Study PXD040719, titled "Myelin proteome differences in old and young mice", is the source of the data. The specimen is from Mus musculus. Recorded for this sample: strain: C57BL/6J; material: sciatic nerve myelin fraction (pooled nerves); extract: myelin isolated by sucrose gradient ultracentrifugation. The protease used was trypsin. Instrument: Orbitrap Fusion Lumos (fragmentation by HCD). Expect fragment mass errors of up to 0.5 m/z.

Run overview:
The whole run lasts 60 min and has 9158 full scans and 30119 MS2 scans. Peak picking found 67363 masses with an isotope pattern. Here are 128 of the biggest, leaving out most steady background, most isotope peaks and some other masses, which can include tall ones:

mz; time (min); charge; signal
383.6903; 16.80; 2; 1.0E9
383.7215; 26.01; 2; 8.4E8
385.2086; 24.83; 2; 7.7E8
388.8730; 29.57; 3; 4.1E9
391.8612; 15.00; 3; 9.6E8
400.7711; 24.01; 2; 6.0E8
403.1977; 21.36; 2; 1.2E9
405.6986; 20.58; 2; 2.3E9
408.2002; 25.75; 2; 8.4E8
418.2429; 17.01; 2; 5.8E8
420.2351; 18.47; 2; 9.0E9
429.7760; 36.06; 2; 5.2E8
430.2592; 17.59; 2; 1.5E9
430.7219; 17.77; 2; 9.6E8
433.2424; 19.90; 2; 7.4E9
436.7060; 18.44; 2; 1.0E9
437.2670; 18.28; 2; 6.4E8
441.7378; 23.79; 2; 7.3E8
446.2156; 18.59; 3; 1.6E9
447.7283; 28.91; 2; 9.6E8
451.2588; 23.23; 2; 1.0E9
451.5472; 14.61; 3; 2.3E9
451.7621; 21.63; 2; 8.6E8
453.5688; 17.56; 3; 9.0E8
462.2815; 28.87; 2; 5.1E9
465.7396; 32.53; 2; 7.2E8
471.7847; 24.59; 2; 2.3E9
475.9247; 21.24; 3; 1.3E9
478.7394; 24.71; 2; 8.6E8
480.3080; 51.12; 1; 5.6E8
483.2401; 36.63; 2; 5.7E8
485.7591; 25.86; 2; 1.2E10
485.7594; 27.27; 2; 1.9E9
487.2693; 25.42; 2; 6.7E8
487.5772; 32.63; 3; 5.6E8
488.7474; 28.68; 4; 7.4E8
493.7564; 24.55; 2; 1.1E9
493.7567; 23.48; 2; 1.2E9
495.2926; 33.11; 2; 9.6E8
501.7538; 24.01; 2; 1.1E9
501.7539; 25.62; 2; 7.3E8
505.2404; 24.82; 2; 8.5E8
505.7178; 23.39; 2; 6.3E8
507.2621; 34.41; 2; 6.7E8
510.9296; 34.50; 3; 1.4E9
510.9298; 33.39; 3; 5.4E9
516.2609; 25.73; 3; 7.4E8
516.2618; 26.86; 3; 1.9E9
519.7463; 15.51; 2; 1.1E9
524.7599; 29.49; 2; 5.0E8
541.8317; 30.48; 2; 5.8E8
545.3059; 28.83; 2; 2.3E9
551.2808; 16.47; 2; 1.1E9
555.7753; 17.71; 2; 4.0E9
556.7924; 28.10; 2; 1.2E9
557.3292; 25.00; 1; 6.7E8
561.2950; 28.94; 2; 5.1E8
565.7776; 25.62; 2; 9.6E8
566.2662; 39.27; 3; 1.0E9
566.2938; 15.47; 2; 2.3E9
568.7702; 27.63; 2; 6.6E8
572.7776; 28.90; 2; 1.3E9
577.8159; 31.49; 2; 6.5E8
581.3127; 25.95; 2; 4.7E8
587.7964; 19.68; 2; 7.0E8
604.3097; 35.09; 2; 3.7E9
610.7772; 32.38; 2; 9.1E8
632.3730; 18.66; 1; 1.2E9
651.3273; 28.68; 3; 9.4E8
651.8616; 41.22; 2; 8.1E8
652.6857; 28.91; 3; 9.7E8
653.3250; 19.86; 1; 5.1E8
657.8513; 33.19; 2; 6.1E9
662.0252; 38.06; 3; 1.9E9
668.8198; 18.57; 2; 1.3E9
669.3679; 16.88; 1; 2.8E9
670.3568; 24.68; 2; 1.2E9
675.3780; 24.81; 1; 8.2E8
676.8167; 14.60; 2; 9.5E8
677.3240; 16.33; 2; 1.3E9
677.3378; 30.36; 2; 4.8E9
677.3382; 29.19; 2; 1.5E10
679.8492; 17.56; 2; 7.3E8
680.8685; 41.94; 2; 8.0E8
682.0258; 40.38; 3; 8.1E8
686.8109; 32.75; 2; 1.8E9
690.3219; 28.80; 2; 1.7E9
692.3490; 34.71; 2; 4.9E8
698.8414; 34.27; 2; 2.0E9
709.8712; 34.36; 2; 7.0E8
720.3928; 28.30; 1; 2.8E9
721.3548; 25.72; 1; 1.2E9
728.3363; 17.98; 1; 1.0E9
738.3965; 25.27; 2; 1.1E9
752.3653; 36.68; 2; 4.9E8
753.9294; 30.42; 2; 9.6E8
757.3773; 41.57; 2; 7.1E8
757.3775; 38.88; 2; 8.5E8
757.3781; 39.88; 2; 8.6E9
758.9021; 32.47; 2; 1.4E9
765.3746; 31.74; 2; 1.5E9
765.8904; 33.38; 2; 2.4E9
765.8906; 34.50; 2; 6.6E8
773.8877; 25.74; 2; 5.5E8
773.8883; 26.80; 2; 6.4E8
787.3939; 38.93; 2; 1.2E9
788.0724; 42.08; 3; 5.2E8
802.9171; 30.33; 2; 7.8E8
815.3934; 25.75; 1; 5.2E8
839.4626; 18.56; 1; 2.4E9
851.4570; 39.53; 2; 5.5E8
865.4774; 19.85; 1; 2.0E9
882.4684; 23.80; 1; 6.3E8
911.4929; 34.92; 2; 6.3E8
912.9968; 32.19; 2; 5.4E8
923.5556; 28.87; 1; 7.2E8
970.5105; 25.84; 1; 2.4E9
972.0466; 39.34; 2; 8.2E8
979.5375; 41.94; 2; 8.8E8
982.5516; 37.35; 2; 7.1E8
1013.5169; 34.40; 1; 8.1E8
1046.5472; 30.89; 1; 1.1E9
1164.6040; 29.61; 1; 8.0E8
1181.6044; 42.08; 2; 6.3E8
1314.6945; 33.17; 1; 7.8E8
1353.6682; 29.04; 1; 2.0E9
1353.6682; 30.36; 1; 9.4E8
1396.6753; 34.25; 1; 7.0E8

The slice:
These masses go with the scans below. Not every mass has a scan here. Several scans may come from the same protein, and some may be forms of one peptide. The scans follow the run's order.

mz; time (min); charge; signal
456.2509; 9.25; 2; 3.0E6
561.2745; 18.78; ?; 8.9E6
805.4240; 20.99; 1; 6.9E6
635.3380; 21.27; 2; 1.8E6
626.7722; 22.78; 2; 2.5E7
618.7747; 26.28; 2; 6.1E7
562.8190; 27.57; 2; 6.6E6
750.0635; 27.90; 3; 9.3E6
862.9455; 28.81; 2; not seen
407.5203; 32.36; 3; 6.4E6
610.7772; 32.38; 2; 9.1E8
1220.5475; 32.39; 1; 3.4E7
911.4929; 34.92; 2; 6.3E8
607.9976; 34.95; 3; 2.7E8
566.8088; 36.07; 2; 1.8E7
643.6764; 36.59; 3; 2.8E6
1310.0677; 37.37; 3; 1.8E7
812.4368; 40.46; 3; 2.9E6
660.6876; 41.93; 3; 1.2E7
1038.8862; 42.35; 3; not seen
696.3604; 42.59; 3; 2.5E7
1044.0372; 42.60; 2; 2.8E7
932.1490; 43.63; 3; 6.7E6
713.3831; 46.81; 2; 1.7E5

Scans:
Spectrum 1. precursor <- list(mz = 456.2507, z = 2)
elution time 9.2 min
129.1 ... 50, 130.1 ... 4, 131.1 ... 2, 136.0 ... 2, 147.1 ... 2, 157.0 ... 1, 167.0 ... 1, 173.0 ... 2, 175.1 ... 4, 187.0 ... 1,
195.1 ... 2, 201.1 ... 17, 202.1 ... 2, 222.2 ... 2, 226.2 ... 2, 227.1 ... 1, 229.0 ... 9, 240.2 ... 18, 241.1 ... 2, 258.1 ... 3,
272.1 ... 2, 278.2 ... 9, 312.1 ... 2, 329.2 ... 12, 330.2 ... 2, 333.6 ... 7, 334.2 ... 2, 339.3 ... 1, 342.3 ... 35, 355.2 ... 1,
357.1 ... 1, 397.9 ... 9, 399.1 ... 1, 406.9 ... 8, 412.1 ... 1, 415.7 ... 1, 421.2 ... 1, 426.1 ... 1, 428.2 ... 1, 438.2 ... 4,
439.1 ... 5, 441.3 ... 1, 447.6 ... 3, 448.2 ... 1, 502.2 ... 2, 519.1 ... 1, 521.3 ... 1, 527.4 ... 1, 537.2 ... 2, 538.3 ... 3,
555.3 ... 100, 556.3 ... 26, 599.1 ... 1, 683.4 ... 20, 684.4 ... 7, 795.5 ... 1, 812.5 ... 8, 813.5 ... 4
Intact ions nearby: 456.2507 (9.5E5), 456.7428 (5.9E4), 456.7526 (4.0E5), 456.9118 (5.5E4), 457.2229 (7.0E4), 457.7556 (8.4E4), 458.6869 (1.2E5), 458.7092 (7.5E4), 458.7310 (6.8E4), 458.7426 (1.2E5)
Assignment: VEKPEGPR - firm, 99%
From: Periaxin (Prx, O55103)
Marked peaks:
555.3: y5
342.3: y6++
556.3: y5 isotope
683.4: y6
201.1: a2
329.2: y3 or a3
278.2: y5++
397.9: y7-H2O++
229.0: b2
406.9: y7++
812.5: y7
684.4: y6 isotope
813.5: y7 isotope
175.1: y1
538.3: y5-NH3
272.1: y2
312.1: y3-NH3
537.2: y5-H2O

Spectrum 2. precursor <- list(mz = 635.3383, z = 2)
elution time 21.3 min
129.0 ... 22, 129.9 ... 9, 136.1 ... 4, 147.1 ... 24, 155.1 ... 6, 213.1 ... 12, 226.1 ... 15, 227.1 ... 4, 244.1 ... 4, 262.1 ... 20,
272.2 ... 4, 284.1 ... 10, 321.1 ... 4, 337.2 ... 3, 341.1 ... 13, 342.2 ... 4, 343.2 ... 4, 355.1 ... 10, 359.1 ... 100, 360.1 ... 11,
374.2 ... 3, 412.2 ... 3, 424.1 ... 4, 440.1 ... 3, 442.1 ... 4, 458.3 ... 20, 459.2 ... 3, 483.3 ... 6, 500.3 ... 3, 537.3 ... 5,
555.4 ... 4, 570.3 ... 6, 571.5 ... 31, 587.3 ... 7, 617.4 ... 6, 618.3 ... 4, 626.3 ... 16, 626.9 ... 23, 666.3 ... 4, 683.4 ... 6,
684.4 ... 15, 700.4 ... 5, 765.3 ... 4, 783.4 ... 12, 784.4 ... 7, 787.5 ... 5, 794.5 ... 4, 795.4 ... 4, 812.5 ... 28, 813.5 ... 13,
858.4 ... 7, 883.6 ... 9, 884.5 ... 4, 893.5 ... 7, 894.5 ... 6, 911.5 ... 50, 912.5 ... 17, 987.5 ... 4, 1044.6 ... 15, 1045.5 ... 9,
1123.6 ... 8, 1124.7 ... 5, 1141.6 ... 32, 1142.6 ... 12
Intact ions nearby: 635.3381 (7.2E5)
Assignment: KPGEASIEVPDK - firm, 99%
From: Periaxin (Prx, O55103)
Marked peaks:
359.1: y3
911.5: b9
1141.6: y11
571.5: y11++
812.5: b8
147.1: y1
129.0: y1-H2O
262.1: y2
458.3: y4
912.5: b9 isotope
626.3: prec-H2O++
1044.6: y10
226.1: b2
341.1: y3-H2O
813.5: b8 isotope
1142.6: y11 isotope
360.1: y3 isotope
1045.5: y10 isotope
1123.6: b11
893.5: b9-H2O
587.3: y5
858.4: y8
483.3: b5
787.5: y7
1124.7: b11 isotope
700.4: y6
244.1: y2-H2O
795.4: b8-NH3
666.3: b7-NH3
794.5: b8-H2O
987.5: y9
459.2: y4 isotope
412.2: b4

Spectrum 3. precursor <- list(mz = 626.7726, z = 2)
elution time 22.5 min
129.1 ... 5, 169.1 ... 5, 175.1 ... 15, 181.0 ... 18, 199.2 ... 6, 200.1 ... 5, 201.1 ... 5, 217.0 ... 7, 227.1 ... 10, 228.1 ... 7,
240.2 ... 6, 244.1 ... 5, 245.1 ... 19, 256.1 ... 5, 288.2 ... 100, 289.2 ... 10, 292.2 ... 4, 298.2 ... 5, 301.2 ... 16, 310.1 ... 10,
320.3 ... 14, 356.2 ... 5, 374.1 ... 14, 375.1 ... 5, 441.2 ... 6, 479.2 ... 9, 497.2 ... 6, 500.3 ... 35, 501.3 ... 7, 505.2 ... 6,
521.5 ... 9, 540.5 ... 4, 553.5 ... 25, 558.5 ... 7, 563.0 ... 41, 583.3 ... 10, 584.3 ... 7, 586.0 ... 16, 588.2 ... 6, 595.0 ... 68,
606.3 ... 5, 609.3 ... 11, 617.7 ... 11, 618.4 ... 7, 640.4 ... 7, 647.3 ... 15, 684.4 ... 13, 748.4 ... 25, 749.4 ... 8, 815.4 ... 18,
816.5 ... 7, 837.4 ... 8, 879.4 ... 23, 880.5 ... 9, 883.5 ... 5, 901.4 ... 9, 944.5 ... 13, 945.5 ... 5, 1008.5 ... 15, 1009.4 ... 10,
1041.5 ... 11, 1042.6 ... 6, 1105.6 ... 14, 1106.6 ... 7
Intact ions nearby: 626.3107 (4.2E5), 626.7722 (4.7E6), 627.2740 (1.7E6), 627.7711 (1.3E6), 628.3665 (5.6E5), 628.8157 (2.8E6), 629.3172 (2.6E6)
Assignment: M(+15.99)PEMTM(+15.99)PDIR - firm, 99%
From: Periaxin (Prx, O55103)
Marked peaks:
288.2: y2
500.3: y4
553.5: y9++
748.4: y6
879.4: y7
245.1: b2
647.3: y5
1008.5: y8
175.1: y1
374.1: b3
1105.6: y9
617.7: prec-H2O++
227.1: b2-H2O
1009.4: y8 isotope
880.5: y7 isotope
749.4: y6 isotope
501.3: y4 isotope
217.0: a2
1106.6: y9 isotope
505.2: b4
588.2: b5-H2O
606.3: b5
356.2: b3-H2O
375.1: b3 isotope

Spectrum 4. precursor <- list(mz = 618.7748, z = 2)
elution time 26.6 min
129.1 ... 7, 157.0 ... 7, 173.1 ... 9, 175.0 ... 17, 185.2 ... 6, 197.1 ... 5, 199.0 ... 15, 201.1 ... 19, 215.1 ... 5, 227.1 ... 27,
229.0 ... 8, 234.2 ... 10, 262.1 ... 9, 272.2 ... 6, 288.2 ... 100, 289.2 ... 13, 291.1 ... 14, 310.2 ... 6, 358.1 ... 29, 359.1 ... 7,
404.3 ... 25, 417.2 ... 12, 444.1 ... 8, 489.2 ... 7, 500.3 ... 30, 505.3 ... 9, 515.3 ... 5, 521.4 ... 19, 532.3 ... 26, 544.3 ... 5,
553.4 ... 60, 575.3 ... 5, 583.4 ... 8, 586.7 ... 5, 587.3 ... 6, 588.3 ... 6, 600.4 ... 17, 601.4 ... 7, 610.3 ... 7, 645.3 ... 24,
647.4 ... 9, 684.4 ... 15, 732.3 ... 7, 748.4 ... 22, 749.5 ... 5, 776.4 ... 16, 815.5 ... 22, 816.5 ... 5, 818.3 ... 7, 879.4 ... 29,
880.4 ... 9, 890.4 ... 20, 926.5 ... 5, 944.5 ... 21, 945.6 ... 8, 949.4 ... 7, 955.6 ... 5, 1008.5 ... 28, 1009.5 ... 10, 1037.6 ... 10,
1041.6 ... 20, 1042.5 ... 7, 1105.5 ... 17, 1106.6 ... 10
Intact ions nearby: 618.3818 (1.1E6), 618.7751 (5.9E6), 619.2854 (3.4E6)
Relative to scan 3, the neutral mass is about 16.00 Da lighter. Shared peaks include scan 3's y2, y4, y5, y6, y7, y8, y9 and y9++. Moved by the same mass: scan 3's b2 to 229.0, b3 to 358.1, b4 to 489.2.
Assignment: MPEMTM(+15.99)PDIR - good, 90%; MPEM(+15.99)TMPDIR - speculative, 10%
Localization is not certain.
From: Periaxin (Prx, O55103)
Marked peaks under the best match:
288.2: y2
553.4: y9++
500.3: y4
358.1: b3
879.4: y7
1008.5: y8
748.4: y6
201.1: a2
1105.5: y9
175.0: y1
1009.5: y8 isotope
1106.6: y9 isotope
880.4: y7 isotope
647.4: y5
229.0: b2
359.1: b3 isotope
489.2: b4
949.4: b8
544.3: y9-H2O++
749.5: y6 isotope

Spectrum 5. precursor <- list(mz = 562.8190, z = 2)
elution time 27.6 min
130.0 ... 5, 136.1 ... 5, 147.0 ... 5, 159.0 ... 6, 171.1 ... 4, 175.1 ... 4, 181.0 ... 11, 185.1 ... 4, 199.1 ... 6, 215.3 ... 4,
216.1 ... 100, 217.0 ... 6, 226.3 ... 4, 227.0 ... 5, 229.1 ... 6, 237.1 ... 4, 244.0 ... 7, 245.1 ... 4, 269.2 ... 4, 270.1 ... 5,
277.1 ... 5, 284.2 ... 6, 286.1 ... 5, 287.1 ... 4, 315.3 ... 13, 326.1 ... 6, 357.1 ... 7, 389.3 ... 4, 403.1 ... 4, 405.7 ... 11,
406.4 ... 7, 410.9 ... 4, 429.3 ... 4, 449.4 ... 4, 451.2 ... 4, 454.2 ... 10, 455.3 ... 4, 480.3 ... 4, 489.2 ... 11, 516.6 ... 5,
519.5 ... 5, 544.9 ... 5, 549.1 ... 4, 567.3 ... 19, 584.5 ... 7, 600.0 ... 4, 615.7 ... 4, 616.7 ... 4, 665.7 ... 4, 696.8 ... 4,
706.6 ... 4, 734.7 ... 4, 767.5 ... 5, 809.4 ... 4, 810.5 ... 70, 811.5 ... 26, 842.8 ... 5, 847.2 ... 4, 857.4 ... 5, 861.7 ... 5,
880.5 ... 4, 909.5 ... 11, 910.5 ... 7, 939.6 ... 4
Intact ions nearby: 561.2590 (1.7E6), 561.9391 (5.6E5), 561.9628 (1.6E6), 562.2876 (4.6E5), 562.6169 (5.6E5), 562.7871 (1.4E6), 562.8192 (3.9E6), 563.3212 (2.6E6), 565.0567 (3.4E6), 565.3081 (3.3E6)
Assignment: SQVPEVQLPK - firm, 99%
From: Periaxin (Prx, O55103)
Marked peaks:
216.1: b2
810.5: y7
811.5: y7 isotope
567.3: y5-NH3
315.3: b3
909.5: y8
405.7: y7++
584.5: y5
910.5: y8 isotope
244.0: y2
199.1: b2-NH3
147.0: y1

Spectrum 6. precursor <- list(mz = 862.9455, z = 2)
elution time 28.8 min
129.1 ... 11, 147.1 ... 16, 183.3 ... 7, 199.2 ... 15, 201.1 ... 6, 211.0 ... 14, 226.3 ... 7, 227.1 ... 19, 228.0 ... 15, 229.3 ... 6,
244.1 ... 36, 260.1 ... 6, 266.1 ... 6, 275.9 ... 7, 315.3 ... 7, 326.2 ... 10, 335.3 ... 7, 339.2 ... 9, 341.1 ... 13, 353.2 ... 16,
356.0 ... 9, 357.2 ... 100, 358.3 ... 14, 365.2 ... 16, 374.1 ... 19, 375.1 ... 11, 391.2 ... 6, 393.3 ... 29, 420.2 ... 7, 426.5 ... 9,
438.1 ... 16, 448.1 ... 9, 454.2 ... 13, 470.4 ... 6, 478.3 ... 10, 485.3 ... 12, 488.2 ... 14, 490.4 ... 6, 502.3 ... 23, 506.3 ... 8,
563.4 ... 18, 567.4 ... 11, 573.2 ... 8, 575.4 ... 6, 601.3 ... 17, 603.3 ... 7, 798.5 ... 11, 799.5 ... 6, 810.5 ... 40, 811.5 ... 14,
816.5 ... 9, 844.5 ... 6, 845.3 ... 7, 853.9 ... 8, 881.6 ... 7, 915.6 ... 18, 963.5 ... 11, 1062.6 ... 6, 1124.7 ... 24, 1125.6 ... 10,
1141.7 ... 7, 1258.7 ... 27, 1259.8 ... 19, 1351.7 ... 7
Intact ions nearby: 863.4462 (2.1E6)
Relative to scan 5, this peptide measures about 600.25 Da heavier. The peaks in common include scan 5's y1, y2 and y7. Moved by the same mass: that scan's b2 to 816.5 (b7 here), b3 to 915.6 (b8 here).
Assignment: PEM(+15.99)QVSQVPEVQLPK - good, 95%; P(+15.99)EMQVSQVPEVQLPK - speculative, 5%
Localization is not certain.
From: Periaxin (Prx, O55103)
Marked peaks under the best match:
357.2: y3
810.5: y7
244.1: y2
1124.7: y10
502.3: b4
374.1: b3
227.1: b2
915.6: b8
601.3: b5
147.1: y1
199.2: a2
358.3: y3 isotope
811.5: y7 isotope
485.3: y4 or b4-NH3
567.4: y5-NH3
798.5: b7-H2O
129.1: y1-H2O
1125.6: y10 isotope
339.2: y3-H2O
816.5: b7
573.2: a5
1141.7: b10
603.3: y11-H2O++
226.3: y2-H2O
799.5: b7-H2O isotope

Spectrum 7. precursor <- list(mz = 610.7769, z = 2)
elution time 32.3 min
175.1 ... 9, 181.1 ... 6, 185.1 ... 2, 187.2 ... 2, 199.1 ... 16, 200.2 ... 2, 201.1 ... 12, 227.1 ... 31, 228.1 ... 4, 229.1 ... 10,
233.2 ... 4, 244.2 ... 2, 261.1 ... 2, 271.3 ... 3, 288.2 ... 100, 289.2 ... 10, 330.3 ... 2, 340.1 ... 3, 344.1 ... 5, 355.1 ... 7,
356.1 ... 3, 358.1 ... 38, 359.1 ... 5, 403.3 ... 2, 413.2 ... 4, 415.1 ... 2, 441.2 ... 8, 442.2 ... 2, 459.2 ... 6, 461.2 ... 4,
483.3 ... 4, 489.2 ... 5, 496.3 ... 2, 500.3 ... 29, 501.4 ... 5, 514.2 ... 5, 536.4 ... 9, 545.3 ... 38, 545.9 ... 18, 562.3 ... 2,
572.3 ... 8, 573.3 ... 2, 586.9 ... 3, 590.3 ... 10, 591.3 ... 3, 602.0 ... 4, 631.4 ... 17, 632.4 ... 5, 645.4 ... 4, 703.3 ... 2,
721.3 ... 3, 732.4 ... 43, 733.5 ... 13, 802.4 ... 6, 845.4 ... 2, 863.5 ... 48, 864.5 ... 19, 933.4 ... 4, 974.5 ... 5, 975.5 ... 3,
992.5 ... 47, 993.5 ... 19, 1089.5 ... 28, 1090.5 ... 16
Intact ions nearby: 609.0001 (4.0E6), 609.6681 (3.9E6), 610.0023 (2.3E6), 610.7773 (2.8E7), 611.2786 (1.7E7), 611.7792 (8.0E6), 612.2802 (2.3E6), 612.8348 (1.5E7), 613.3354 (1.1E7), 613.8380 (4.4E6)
Compared with scan 4, the neutral mass is about 16.00 Da lighter. The peaks in common include scan 4's b2, b3, b4, y1, y2 and y4. Shifted by that mass: scan 4's b8 to 933.4, y5 to 631.4, y6 to 732.4, y7 to 863.5, y8 to 992.5.
Assignment: MPEMTMPDIR - firm, 99%
From: Periaxin (Prx, O55103)
Marked peaks:
288.2: y2
863.5: y7
992.5: y8
732.4: y6
358.1: b3
545.3: y9++
500.3: y4
1089.5: y9
864.5: y7 isotope
993.5: y8 isotope
631.4: y5
1090.5: y9 isotope
733.5: y6 isotope
201.1: a2
590.3: b5
229.1: b2
536.4: y9-H2O++
175.1: y1
572.3: b5-H2O
974.5: y8-H2O
501.4: y4 isotope
359.1: b3 isotope
632.4: y5 isotope
489.2: b4
483.3: y4-NH3
461.2: a4
933.4: b8
271.3: y2-NH3
721.3: b6
340.1: b3-H2O
591.3: b5 isotope
573.3: b5-H2O isotope
330.3: a3
703.3: b6-H2O
562.3: a5
403.3: y3
845.4: y7-H2O

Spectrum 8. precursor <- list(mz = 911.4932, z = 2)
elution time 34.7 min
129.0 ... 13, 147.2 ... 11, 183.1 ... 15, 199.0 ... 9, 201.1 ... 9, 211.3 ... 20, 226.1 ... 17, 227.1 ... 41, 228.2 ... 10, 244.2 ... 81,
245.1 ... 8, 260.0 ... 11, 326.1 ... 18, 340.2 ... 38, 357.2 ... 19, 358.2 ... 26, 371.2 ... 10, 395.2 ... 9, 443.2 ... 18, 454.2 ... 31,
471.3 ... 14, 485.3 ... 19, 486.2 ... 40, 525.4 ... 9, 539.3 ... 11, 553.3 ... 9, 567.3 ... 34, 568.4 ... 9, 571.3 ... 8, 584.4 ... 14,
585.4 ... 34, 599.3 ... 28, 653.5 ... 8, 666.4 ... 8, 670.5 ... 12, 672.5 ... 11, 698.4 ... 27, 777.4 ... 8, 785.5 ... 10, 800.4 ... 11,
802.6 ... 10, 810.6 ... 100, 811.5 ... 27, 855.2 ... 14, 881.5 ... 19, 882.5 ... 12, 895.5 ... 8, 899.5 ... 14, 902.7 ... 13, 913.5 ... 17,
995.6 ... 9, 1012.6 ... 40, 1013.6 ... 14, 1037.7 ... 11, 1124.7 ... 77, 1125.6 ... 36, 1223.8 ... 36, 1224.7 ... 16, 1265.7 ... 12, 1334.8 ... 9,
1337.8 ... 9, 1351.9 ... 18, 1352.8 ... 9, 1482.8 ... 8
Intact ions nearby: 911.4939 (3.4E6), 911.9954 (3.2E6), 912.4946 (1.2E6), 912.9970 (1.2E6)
Compared with scan 5, this peptide measures about 697.35 Da heavier. The peaks in common include scan 5's y1, y2, y5 and y7. Shifted by that mass: scan 5's b2 to 913.5 (b8 here), b3 to 1012.6 (b9 here).
Assignment: LPEMQVSQVPEVQLPK - firm, 99%
From: Periaxin (Prx, O55103)
Marked peaks:
810.6: y7
244.2: y2
1124.7: y10
1012.6: b9
340.2: b3
1223.8: y11
1125.6: y10 isotope
599.3: b5
698.4: b6
811.5: y7 isotope
211.3: b2
485.3: y4
357.2: y3
1351.9: y12
443.2: a4
913.5: b8
226.1: y2-H2O
1224.7: y11 isotope
183.1: a2
855.2: y15++
471.3: b4
1013.6: b9 isotope
584.4: y5
902.7: prec-H2O++
670.5: a6
1037.7: y9
147.2: y1
785.5: b7
1352.8: y12 isotope
995.6: b9-NH3
1334.8: y12-NH3
1337.8: b12
895.5: b8-H2O
1482.8: y13
571.3: a5

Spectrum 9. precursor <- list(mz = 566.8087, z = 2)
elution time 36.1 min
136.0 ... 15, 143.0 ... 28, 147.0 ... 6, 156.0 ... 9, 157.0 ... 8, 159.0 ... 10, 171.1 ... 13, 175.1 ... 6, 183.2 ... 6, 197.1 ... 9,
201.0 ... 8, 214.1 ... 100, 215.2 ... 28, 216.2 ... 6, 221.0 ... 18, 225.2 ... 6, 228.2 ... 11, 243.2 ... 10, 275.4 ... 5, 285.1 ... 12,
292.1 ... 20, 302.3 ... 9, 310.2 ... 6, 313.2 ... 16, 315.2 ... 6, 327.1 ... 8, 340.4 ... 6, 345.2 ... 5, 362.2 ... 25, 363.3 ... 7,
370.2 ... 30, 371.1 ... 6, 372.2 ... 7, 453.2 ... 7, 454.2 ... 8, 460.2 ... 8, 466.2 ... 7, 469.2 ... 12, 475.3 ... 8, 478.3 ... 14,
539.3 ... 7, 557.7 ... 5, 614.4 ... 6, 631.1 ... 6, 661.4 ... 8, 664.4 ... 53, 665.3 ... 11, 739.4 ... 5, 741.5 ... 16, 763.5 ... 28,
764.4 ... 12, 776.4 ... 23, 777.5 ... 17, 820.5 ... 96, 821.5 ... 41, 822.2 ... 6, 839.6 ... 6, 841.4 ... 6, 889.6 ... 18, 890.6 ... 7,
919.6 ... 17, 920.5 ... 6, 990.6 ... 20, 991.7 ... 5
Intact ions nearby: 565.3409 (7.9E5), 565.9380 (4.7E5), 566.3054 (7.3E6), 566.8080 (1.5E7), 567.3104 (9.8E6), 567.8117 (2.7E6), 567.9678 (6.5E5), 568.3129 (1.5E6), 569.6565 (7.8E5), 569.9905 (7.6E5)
Assignment: (+43.01)-VAVGVGEVGFR - good, 85%
From: Periaxin (Prx, O55103)
Marked peaks:
214.1: b2
820.5: y8
664.4: y6
821.5: y8 isotope
370.2: b4
763.5: y7
143.0: b1
362.2: y3-NH3
990.6: y10
919.6: y9
313.2: b3
478.3: y4
764.4: y7 isotope
285.1: a3
469.2: b5
665.3: y6 isotope
363.3: y3-NH3 isotope
920.5: y9 isotope
371.1: b4 isotope
175.1: y1
991.7: y10 isotope

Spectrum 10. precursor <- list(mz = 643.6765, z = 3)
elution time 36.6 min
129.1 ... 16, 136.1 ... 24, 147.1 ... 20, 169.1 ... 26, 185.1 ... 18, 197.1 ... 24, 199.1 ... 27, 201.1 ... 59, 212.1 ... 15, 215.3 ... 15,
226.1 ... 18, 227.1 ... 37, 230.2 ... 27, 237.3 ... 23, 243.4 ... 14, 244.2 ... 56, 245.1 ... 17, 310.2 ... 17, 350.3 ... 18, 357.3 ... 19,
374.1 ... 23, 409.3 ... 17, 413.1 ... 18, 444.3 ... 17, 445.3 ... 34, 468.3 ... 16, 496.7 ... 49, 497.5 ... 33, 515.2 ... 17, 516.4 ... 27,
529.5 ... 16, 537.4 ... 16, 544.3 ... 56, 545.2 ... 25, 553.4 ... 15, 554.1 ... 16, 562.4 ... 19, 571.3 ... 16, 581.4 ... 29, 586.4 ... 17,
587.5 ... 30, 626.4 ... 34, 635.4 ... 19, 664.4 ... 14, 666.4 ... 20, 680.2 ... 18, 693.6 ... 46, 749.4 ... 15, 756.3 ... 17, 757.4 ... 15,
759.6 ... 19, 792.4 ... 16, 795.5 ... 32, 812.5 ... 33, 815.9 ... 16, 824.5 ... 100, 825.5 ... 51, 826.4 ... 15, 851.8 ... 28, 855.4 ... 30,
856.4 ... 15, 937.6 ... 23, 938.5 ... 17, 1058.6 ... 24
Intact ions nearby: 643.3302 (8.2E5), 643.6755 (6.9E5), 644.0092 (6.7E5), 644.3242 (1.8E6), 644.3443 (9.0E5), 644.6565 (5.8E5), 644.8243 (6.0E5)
Assignment: PEM(+15.99)AVPDVHLPELQLPK - good, 90%; P(+15.99)EMAVPDVHLPELQLPK - speculative, 5%
Localization is not certain.
From: Periaxin (Prx, O55103)
Marked peaks under the best match:
824.5: y7
544.3: b5
244.2: y2
825.5: y7 isotope
496.7: b9++
693.6: y12++
227.1: b2
445.3: b4
855.4: b8
587.5: y10++
581.4: y5-NH3
199.1: a2
545.2: b5 isotope
937.6: y8
374.1: b3
666.4: b12++
147.1: y1
357.3: y3
756.3: b7
938.5: y8 isotope
129.1: y1-H2O
468.3: y4-NH3
856.4: b8 isotope
553.4: b10++
243.4: y4++

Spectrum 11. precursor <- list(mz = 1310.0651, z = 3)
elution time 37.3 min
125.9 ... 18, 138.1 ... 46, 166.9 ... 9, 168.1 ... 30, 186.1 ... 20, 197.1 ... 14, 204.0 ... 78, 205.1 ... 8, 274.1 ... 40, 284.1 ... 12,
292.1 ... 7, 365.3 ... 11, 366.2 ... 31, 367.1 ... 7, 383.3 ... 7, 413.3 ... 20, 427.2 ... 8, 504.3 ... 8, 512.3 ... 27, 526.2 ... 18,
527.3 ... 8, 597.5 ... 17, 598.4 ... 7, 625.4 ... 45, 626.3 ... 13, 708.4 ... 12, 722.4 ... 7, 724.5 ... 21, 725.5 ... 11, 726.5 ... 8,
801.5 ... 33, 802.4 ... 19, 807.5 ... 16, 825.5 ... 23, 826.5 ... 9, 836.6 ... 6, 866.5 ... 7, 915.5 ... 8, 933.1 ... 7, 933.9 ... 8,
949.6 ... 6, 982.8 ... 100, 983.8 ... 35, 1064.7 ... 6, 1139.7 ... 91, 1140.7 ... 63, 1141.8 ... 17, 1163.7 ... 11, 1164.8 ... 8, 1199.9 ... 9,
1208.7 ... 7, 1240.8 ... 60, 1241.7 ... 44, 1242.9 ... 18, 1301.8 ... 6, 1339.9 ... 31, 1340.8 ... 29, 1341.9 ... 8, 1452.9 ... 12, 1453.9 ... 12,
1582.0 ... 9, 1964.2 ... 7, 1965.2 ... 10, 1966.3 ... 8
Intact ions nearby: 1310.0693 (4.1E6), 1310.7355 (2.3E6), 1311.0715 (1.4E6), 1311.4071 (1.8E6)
Assignment: VEKPEGPRVAVGVGEVGFRVPSVEIVTPQLPTVEVEK as its M+1 isotope - good, 90%
From: Periaxin (Prx, O55103)
Marked peaks:
982.8: y18++ or b19++
1139.7: y10
1140.7: y10 isotope
1240.8: y11
1241.7: y11 isotope
801.5: y7
1339.9: y12
1340.8: y12 isotope
802.4: y7 isotope
1452.9: y13
1453.9: y13 isotope
1582.0: y14
504.3: y4
933.1: y17++
292.1: b5++
1301.8: b13-NH3
1064.7: y30+++

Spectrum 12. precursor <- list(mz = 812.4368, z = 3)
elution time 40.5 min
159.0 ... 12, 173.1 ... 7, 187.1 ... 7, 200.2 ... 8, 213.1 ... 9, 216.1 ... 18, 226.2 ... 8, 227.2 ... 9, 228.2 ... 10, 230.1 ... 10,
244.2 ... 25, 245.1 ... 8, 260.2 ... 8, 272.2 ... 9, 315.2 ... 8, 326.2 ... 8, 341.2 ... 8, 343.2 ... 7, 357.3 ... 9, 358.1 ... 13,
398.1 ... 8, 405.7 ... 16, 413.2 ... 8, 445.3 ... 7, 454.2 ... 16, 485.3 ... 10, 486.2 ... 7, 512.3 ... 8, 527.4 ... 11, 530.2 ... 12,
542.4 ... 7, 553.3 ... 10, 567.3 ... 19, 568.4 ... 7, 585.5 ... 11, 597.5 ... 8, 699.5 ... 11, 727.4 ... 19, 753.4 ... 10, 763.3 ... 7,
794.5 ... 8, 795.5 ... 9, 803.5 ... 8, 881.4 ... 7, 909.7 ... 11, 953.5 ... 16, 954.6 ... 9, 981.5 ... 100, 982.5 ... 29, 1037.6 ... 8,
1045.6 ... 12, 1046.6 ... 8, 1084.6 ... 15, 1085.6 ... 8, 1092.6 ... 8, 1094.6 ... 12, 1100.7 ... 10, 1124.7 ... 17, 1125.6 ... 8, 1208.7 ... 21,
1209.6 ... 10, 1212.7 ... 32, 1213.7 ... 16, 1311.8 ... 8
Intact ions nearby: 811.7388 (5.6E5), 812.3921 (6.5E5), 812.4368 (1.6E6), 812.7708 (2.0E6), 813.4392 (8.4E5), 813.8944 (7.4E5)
Compared with scan 8, the neutral mass is about 613.32 Da heavier. Recurring here: that scan's y2, y3, y4, y9 and y10. Shifted by that mass: scan 8's b3 to 953.5 (b8 here), b4 to 1084.6 (b9 here), b5 to 1212.7 (b10 here), b6 to 1311.8 (b11 here).
Assignment: (+43.01)-VSDIRLPEMQVSQVPEVQLPK - good, 85%
From: Periaxin (Prx, O55103)
Marked peaks:
1212.7: b10
244.2: y2
727.4: b6
567.3: y5-NH3
1124.7: y10
405.7: y7++
1213.7: b10 isotope
953.5: b8
1084.6: b9
1094.6: y19-H2O++
909.7: y8
699.5: a6
230.1: b2
485.3: y4
227.2: y2-NH3
357.3: y3
954.6: b8 isotope
1125.6: y10 isotope
1085.6: b9 isotope
1037.6: y9
226.2: y2-H2O
1311.8: b11
568.4: y5-NH3 isotope
173.1: b3++

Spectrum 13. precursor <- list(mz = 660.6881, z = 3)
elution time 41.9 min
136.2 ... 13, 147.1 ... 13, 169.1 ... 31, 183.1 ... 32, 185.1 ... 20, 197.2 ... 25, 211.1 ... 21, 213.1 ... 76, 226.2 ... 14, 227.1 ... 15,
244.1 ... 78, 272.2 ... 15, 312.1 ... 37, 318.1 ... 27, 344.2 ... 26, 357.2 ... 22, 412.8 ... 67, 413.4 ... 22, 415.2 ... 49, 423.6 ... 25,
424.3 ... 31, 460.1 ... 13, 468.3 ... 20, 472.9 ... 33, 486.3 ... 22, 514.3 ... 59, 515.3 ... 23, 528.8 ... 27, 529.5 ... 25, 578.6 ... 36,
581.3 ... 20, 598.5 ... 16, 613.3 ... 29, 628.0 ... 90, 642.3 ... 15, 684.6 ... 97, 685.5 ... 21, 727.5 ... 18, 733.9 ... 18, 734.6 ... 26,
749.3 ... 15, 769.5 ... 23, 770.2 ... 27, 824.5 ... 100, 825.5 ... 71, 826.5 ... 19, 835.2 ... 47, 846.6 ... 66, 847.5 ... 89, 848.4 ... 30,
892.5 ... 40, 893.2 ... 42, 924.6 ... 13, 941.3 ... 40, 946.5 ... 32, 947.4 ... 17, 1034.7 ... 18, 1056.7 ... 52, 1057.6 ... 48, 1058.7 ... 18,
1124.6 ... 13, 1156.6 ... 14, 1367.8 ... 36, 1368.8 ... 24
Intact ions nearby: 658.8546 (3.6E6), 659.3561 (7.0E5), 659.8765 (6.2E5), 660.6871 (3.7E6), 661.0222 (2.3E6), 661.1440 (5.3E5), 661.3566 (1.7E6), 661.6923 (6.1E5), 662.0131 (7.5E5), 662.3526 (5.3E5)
Assignment: VPDMAVPDVPLPELQLPK + a sodium ion in place of a proton (+21.982 Da) (site open) - good, 90%
From: Periaxin (Prx, O55103)
Marked peaks:
684.6: y12++
244.1: y2
846.6: y7
514.3: b5
1056.7: y9
835.2: y15++
892.5: y16++
941.3: y17++
312.1: b3
578.6: y10++
1367.8: y12
169.1: a2
613.3: b6
528.8: y9++
197.2: b2
1368.8: y12 isotope
769.5: y14++
515.3: b5 isotope
486.3: a5
357.2: y3
413.4: b8++
581.3: y5-NH3
468.3: y4-NH3
733.9: y13++
598.5: y5
227.1: y2-NH3
749.3: y6
226.2: y2-H2O
924.6: b9
147.1: y1

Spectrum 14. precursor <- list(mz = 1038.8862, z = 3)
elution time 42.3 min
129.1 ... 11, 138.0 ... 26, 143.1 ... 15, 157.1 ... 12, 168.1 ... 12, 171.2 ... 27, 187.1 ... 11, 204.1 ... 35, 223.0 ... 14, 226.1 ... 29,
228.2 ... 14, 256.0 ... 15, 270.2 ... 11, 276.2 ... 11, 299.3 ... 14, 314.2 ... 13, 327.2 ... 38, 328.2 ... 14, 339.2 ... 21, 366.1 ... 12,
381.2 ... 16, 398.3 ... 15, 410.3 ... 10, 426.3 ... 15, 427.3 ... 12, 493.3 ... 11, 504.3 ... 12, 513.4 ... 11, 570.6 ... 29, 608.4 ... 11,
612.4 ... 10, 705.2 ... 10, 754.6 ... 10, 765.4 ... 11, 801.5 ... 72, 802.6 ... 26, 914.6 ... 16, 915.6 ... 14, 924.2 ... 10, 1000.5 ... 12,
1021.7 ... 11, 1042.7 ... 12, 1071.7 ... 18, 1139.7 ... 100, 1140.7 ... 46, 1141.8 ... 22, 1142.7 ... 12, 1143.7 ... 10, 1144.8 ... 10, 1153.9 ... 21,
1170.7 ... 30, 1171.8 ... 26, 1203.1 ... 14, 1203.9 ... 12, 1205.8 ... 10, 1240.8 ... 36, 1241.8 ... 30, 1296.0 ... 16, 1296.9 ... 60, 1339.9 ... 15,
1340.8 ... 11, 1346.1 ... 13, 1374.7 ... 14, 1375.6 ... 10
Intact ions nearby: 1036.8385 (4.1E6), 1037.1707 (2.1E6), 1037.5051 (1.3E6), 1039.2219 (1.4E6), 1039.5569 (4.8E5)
Assignment: VAVGVGEVGFRVPS(+79.97)VEIVTPQLPTVEVEK - good, 90%
From: Periaxin (Prx, O55103)
Marked peaks:
1139.7: y10
801.5: y7
1140.7: y10 isotope
327.2: b4
1240.8: y11
1170.7: b12
1241.8: y11 isotope
570.6: y10++
171.2: b2
1171.8: b12 isotope
802.6: y7 isotope
1153.9: y21-H3PO4++
1071.7: b11
914.6: y8
426.3: b5
1339.9: y12
299.3: a4
504.3: y4
1042.7: y9
1340.8: y12 isotope
270.2: b3
276.2: y2
612.4: b7

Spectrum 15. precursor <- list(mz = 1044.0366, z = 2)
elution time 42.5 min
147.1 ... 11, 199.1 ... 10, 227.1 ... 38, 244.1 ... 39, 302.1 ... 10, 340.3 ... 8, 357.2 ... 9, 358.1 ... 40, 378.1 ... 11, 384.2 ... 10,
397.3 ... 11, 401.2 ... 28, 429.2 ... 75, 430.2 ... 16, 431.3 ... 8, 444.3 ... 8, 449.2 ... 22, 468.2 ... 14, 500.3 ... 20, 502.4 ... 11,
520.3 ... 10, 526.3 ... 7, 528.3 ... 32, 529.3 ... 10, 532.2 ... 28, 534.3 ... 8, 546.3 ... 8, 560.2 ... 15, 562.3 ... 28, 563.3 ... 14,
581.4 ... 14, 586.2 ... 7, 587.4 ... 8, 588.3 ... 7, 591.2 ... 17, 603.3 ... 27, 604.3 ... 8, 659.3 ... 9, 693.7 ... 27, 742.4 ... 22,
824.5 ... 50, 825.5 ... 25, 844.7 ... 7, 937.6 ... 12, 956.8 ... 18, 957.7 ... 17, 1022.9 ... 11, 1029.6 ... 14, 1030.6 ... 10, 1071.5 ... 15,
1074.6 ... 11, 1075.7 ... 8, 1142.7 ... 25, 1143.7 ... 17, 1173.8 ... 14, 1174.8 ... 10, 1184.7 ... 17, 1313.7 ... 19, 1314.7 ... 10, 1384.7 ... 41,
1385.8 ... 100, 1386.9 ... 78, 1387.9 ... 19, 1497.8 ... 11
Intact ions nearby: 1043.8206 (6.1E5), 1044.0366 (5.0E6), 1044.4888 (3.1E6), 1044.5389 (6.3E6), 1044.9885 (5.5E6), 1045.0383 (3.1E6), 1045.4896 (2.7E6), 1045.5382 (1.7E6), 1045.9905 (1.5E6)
Relative to scan 10, this peptide measures about 158.05 Da heavier. Recurring here: that scan's y3, y7, y8, y10++ and y12++. Shifted by that mass: scan 10's b3 to 532.2 (b4 here), b4 to 603.3 (b5 here).
Assignment: (+43.01)-MPEMAVPDVHLPELQLPK - good, 90%
From: Periaxin (Prx, O55103)
Marked peaks:
1385.8: y12
1386.9: y12 isotope
824.5: y7
244.1: a2 or y2
532.2: b4
401.2: b3
693.7: y12++
603.3: b5
825.5: y7 isotope
468.2: y4-NH3
581.4: y5-NH3
1173.8: y10
937.6: y8
1074.6: y9
147.1: y1 or a1
384.2: b3-NH3
1174.8: y10 isotope
357.2: y3
604.3: b5 isotope
340.3: y3-NH3
1075.7: y9 isotope
587.4: y10++
586.2: b5-NH3

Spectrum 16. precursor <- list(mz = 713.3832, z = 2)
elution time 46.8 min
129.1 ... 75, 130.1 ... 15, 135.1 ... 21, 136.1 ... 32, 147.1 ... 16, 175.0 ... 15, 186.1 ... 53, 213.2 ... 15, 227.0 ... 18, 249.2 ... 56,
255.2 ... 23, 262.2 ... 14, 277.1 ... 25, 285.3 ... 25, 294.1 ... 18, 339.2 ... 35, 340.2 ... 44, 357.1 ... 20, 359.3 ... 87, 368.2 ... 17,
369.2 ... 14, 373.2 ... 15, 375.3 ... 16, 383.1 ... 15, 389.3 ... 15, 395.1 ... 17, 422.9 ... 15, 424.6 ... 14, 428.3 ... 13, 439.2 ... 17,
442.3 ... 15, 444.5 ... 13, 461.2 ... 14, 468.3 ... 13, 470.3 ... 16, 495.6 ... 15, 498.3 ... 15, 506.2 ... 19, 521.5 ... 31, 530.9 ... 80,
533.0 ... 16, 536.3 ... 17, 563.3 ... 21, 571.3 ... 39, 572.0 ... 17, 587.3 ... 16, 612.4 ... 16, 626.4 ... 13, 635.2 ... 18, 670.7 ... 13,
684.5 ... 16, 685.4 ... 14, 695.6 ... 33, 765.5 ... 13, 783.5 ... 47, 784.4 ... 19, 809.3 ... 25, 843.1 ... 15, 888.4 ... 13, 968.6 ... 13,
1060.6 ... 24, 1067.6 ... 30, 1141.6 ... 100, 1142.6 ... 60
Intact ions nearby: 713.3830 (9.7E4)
Relative to scan 2, the neutral mass is about 156.09 Da heavier. The peaks in common include scan 2's y1, y2, y3, y5, y11 and y11++. Shifted by that mass: that scan's b8 to 968.6 (b10 here), b9 to 1067.6 (b11 here).
Assignment: VGKPGEASIEVPDK - firm, 99%
From: Periaxin (Prx, O55103)
Marked peaks:
1141.6: y11
359.3: y3
129.1: a2
1142.6: y11 isotope
571.3: y11++
1067.6: b11
285.3: b3
439.2: b5
587.3: y5
147.1: y1
262.2: y2
968.6: b10

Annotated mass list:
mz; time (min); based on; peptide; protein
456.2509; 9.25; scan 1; VEKPEGPR; Prx
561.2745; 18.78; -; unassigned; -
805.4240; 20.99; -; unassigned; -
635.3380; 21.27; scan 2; KPGEASIEVPDK; Prx
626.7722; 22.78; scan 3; M(+15.99)PEMTM(+15.99)PDIR; Prx
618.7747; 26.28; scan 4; MPEMTM(+15.99)PDIR (site uncertain); Prx
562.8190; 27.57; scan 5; SQVPEVQLPK; Prx
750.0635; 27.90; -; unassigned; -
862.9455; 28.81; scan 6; PEM(+15.99)QVSQVPEVQLPK (site uncertain); Prx
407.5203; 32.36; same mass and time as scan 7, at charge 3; MPEMTMPDIR; Prx
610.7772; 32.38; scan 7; MPEMTMPDIR; Prx
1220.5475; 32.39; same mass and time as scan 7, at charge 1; MPEMTMPDIR; Prx
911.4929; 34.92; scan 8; LPEMQVSQVPEVQLPK; Prx
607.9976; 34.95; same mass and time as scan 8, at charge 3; LPEMQVSQVPEVQLPK; Prx
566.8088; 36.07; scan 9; (+43.01)-VAVGVGEVGFR; Prx
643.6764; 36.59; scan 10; PEM(+15.99)AVPDVHLPELQLPK (site uncertain); Prx
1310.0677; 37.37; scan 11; VEKPEGPRVAVGVGEVGFRVPSVEIVTPQLPTVEVEK as its M+1 isotope; Prx
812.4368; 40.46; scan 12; (+43.01)-VSDIRLPEMQVSQVPEVQLPK; Prx
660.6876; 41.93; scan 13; VPDMAVPDVPLPELQLPK with a sodium ion in place of a proton (+21.982 Da); the site is not settled; Prx
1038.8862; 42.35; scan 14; VAVGVGEVGFRVPS(+79.97)VEIVTPQLPTVEVEK; Prx
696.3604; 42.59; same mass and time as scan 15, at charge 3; (+43.01)-MPEMAVPDVHLPELQLPK; Prx
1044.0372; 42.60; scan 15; (+43.01)-MPEMAVPDVHLPELQLPK; Prx
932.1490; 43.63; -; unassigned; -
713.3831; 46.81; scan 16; VGKPGEASIEVPDK; Prx

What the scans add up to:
- Scans 1, 2, 3, 4, 5, 6, 7, 8, 9, 10, 11, 12, 13, 14, 15 and 16: 14 peptides of Periaxin (Prx, O55103). These scans cover residues 596-613, 648-657, 684-722, 764-777 and 827-863 of its 1391 residues.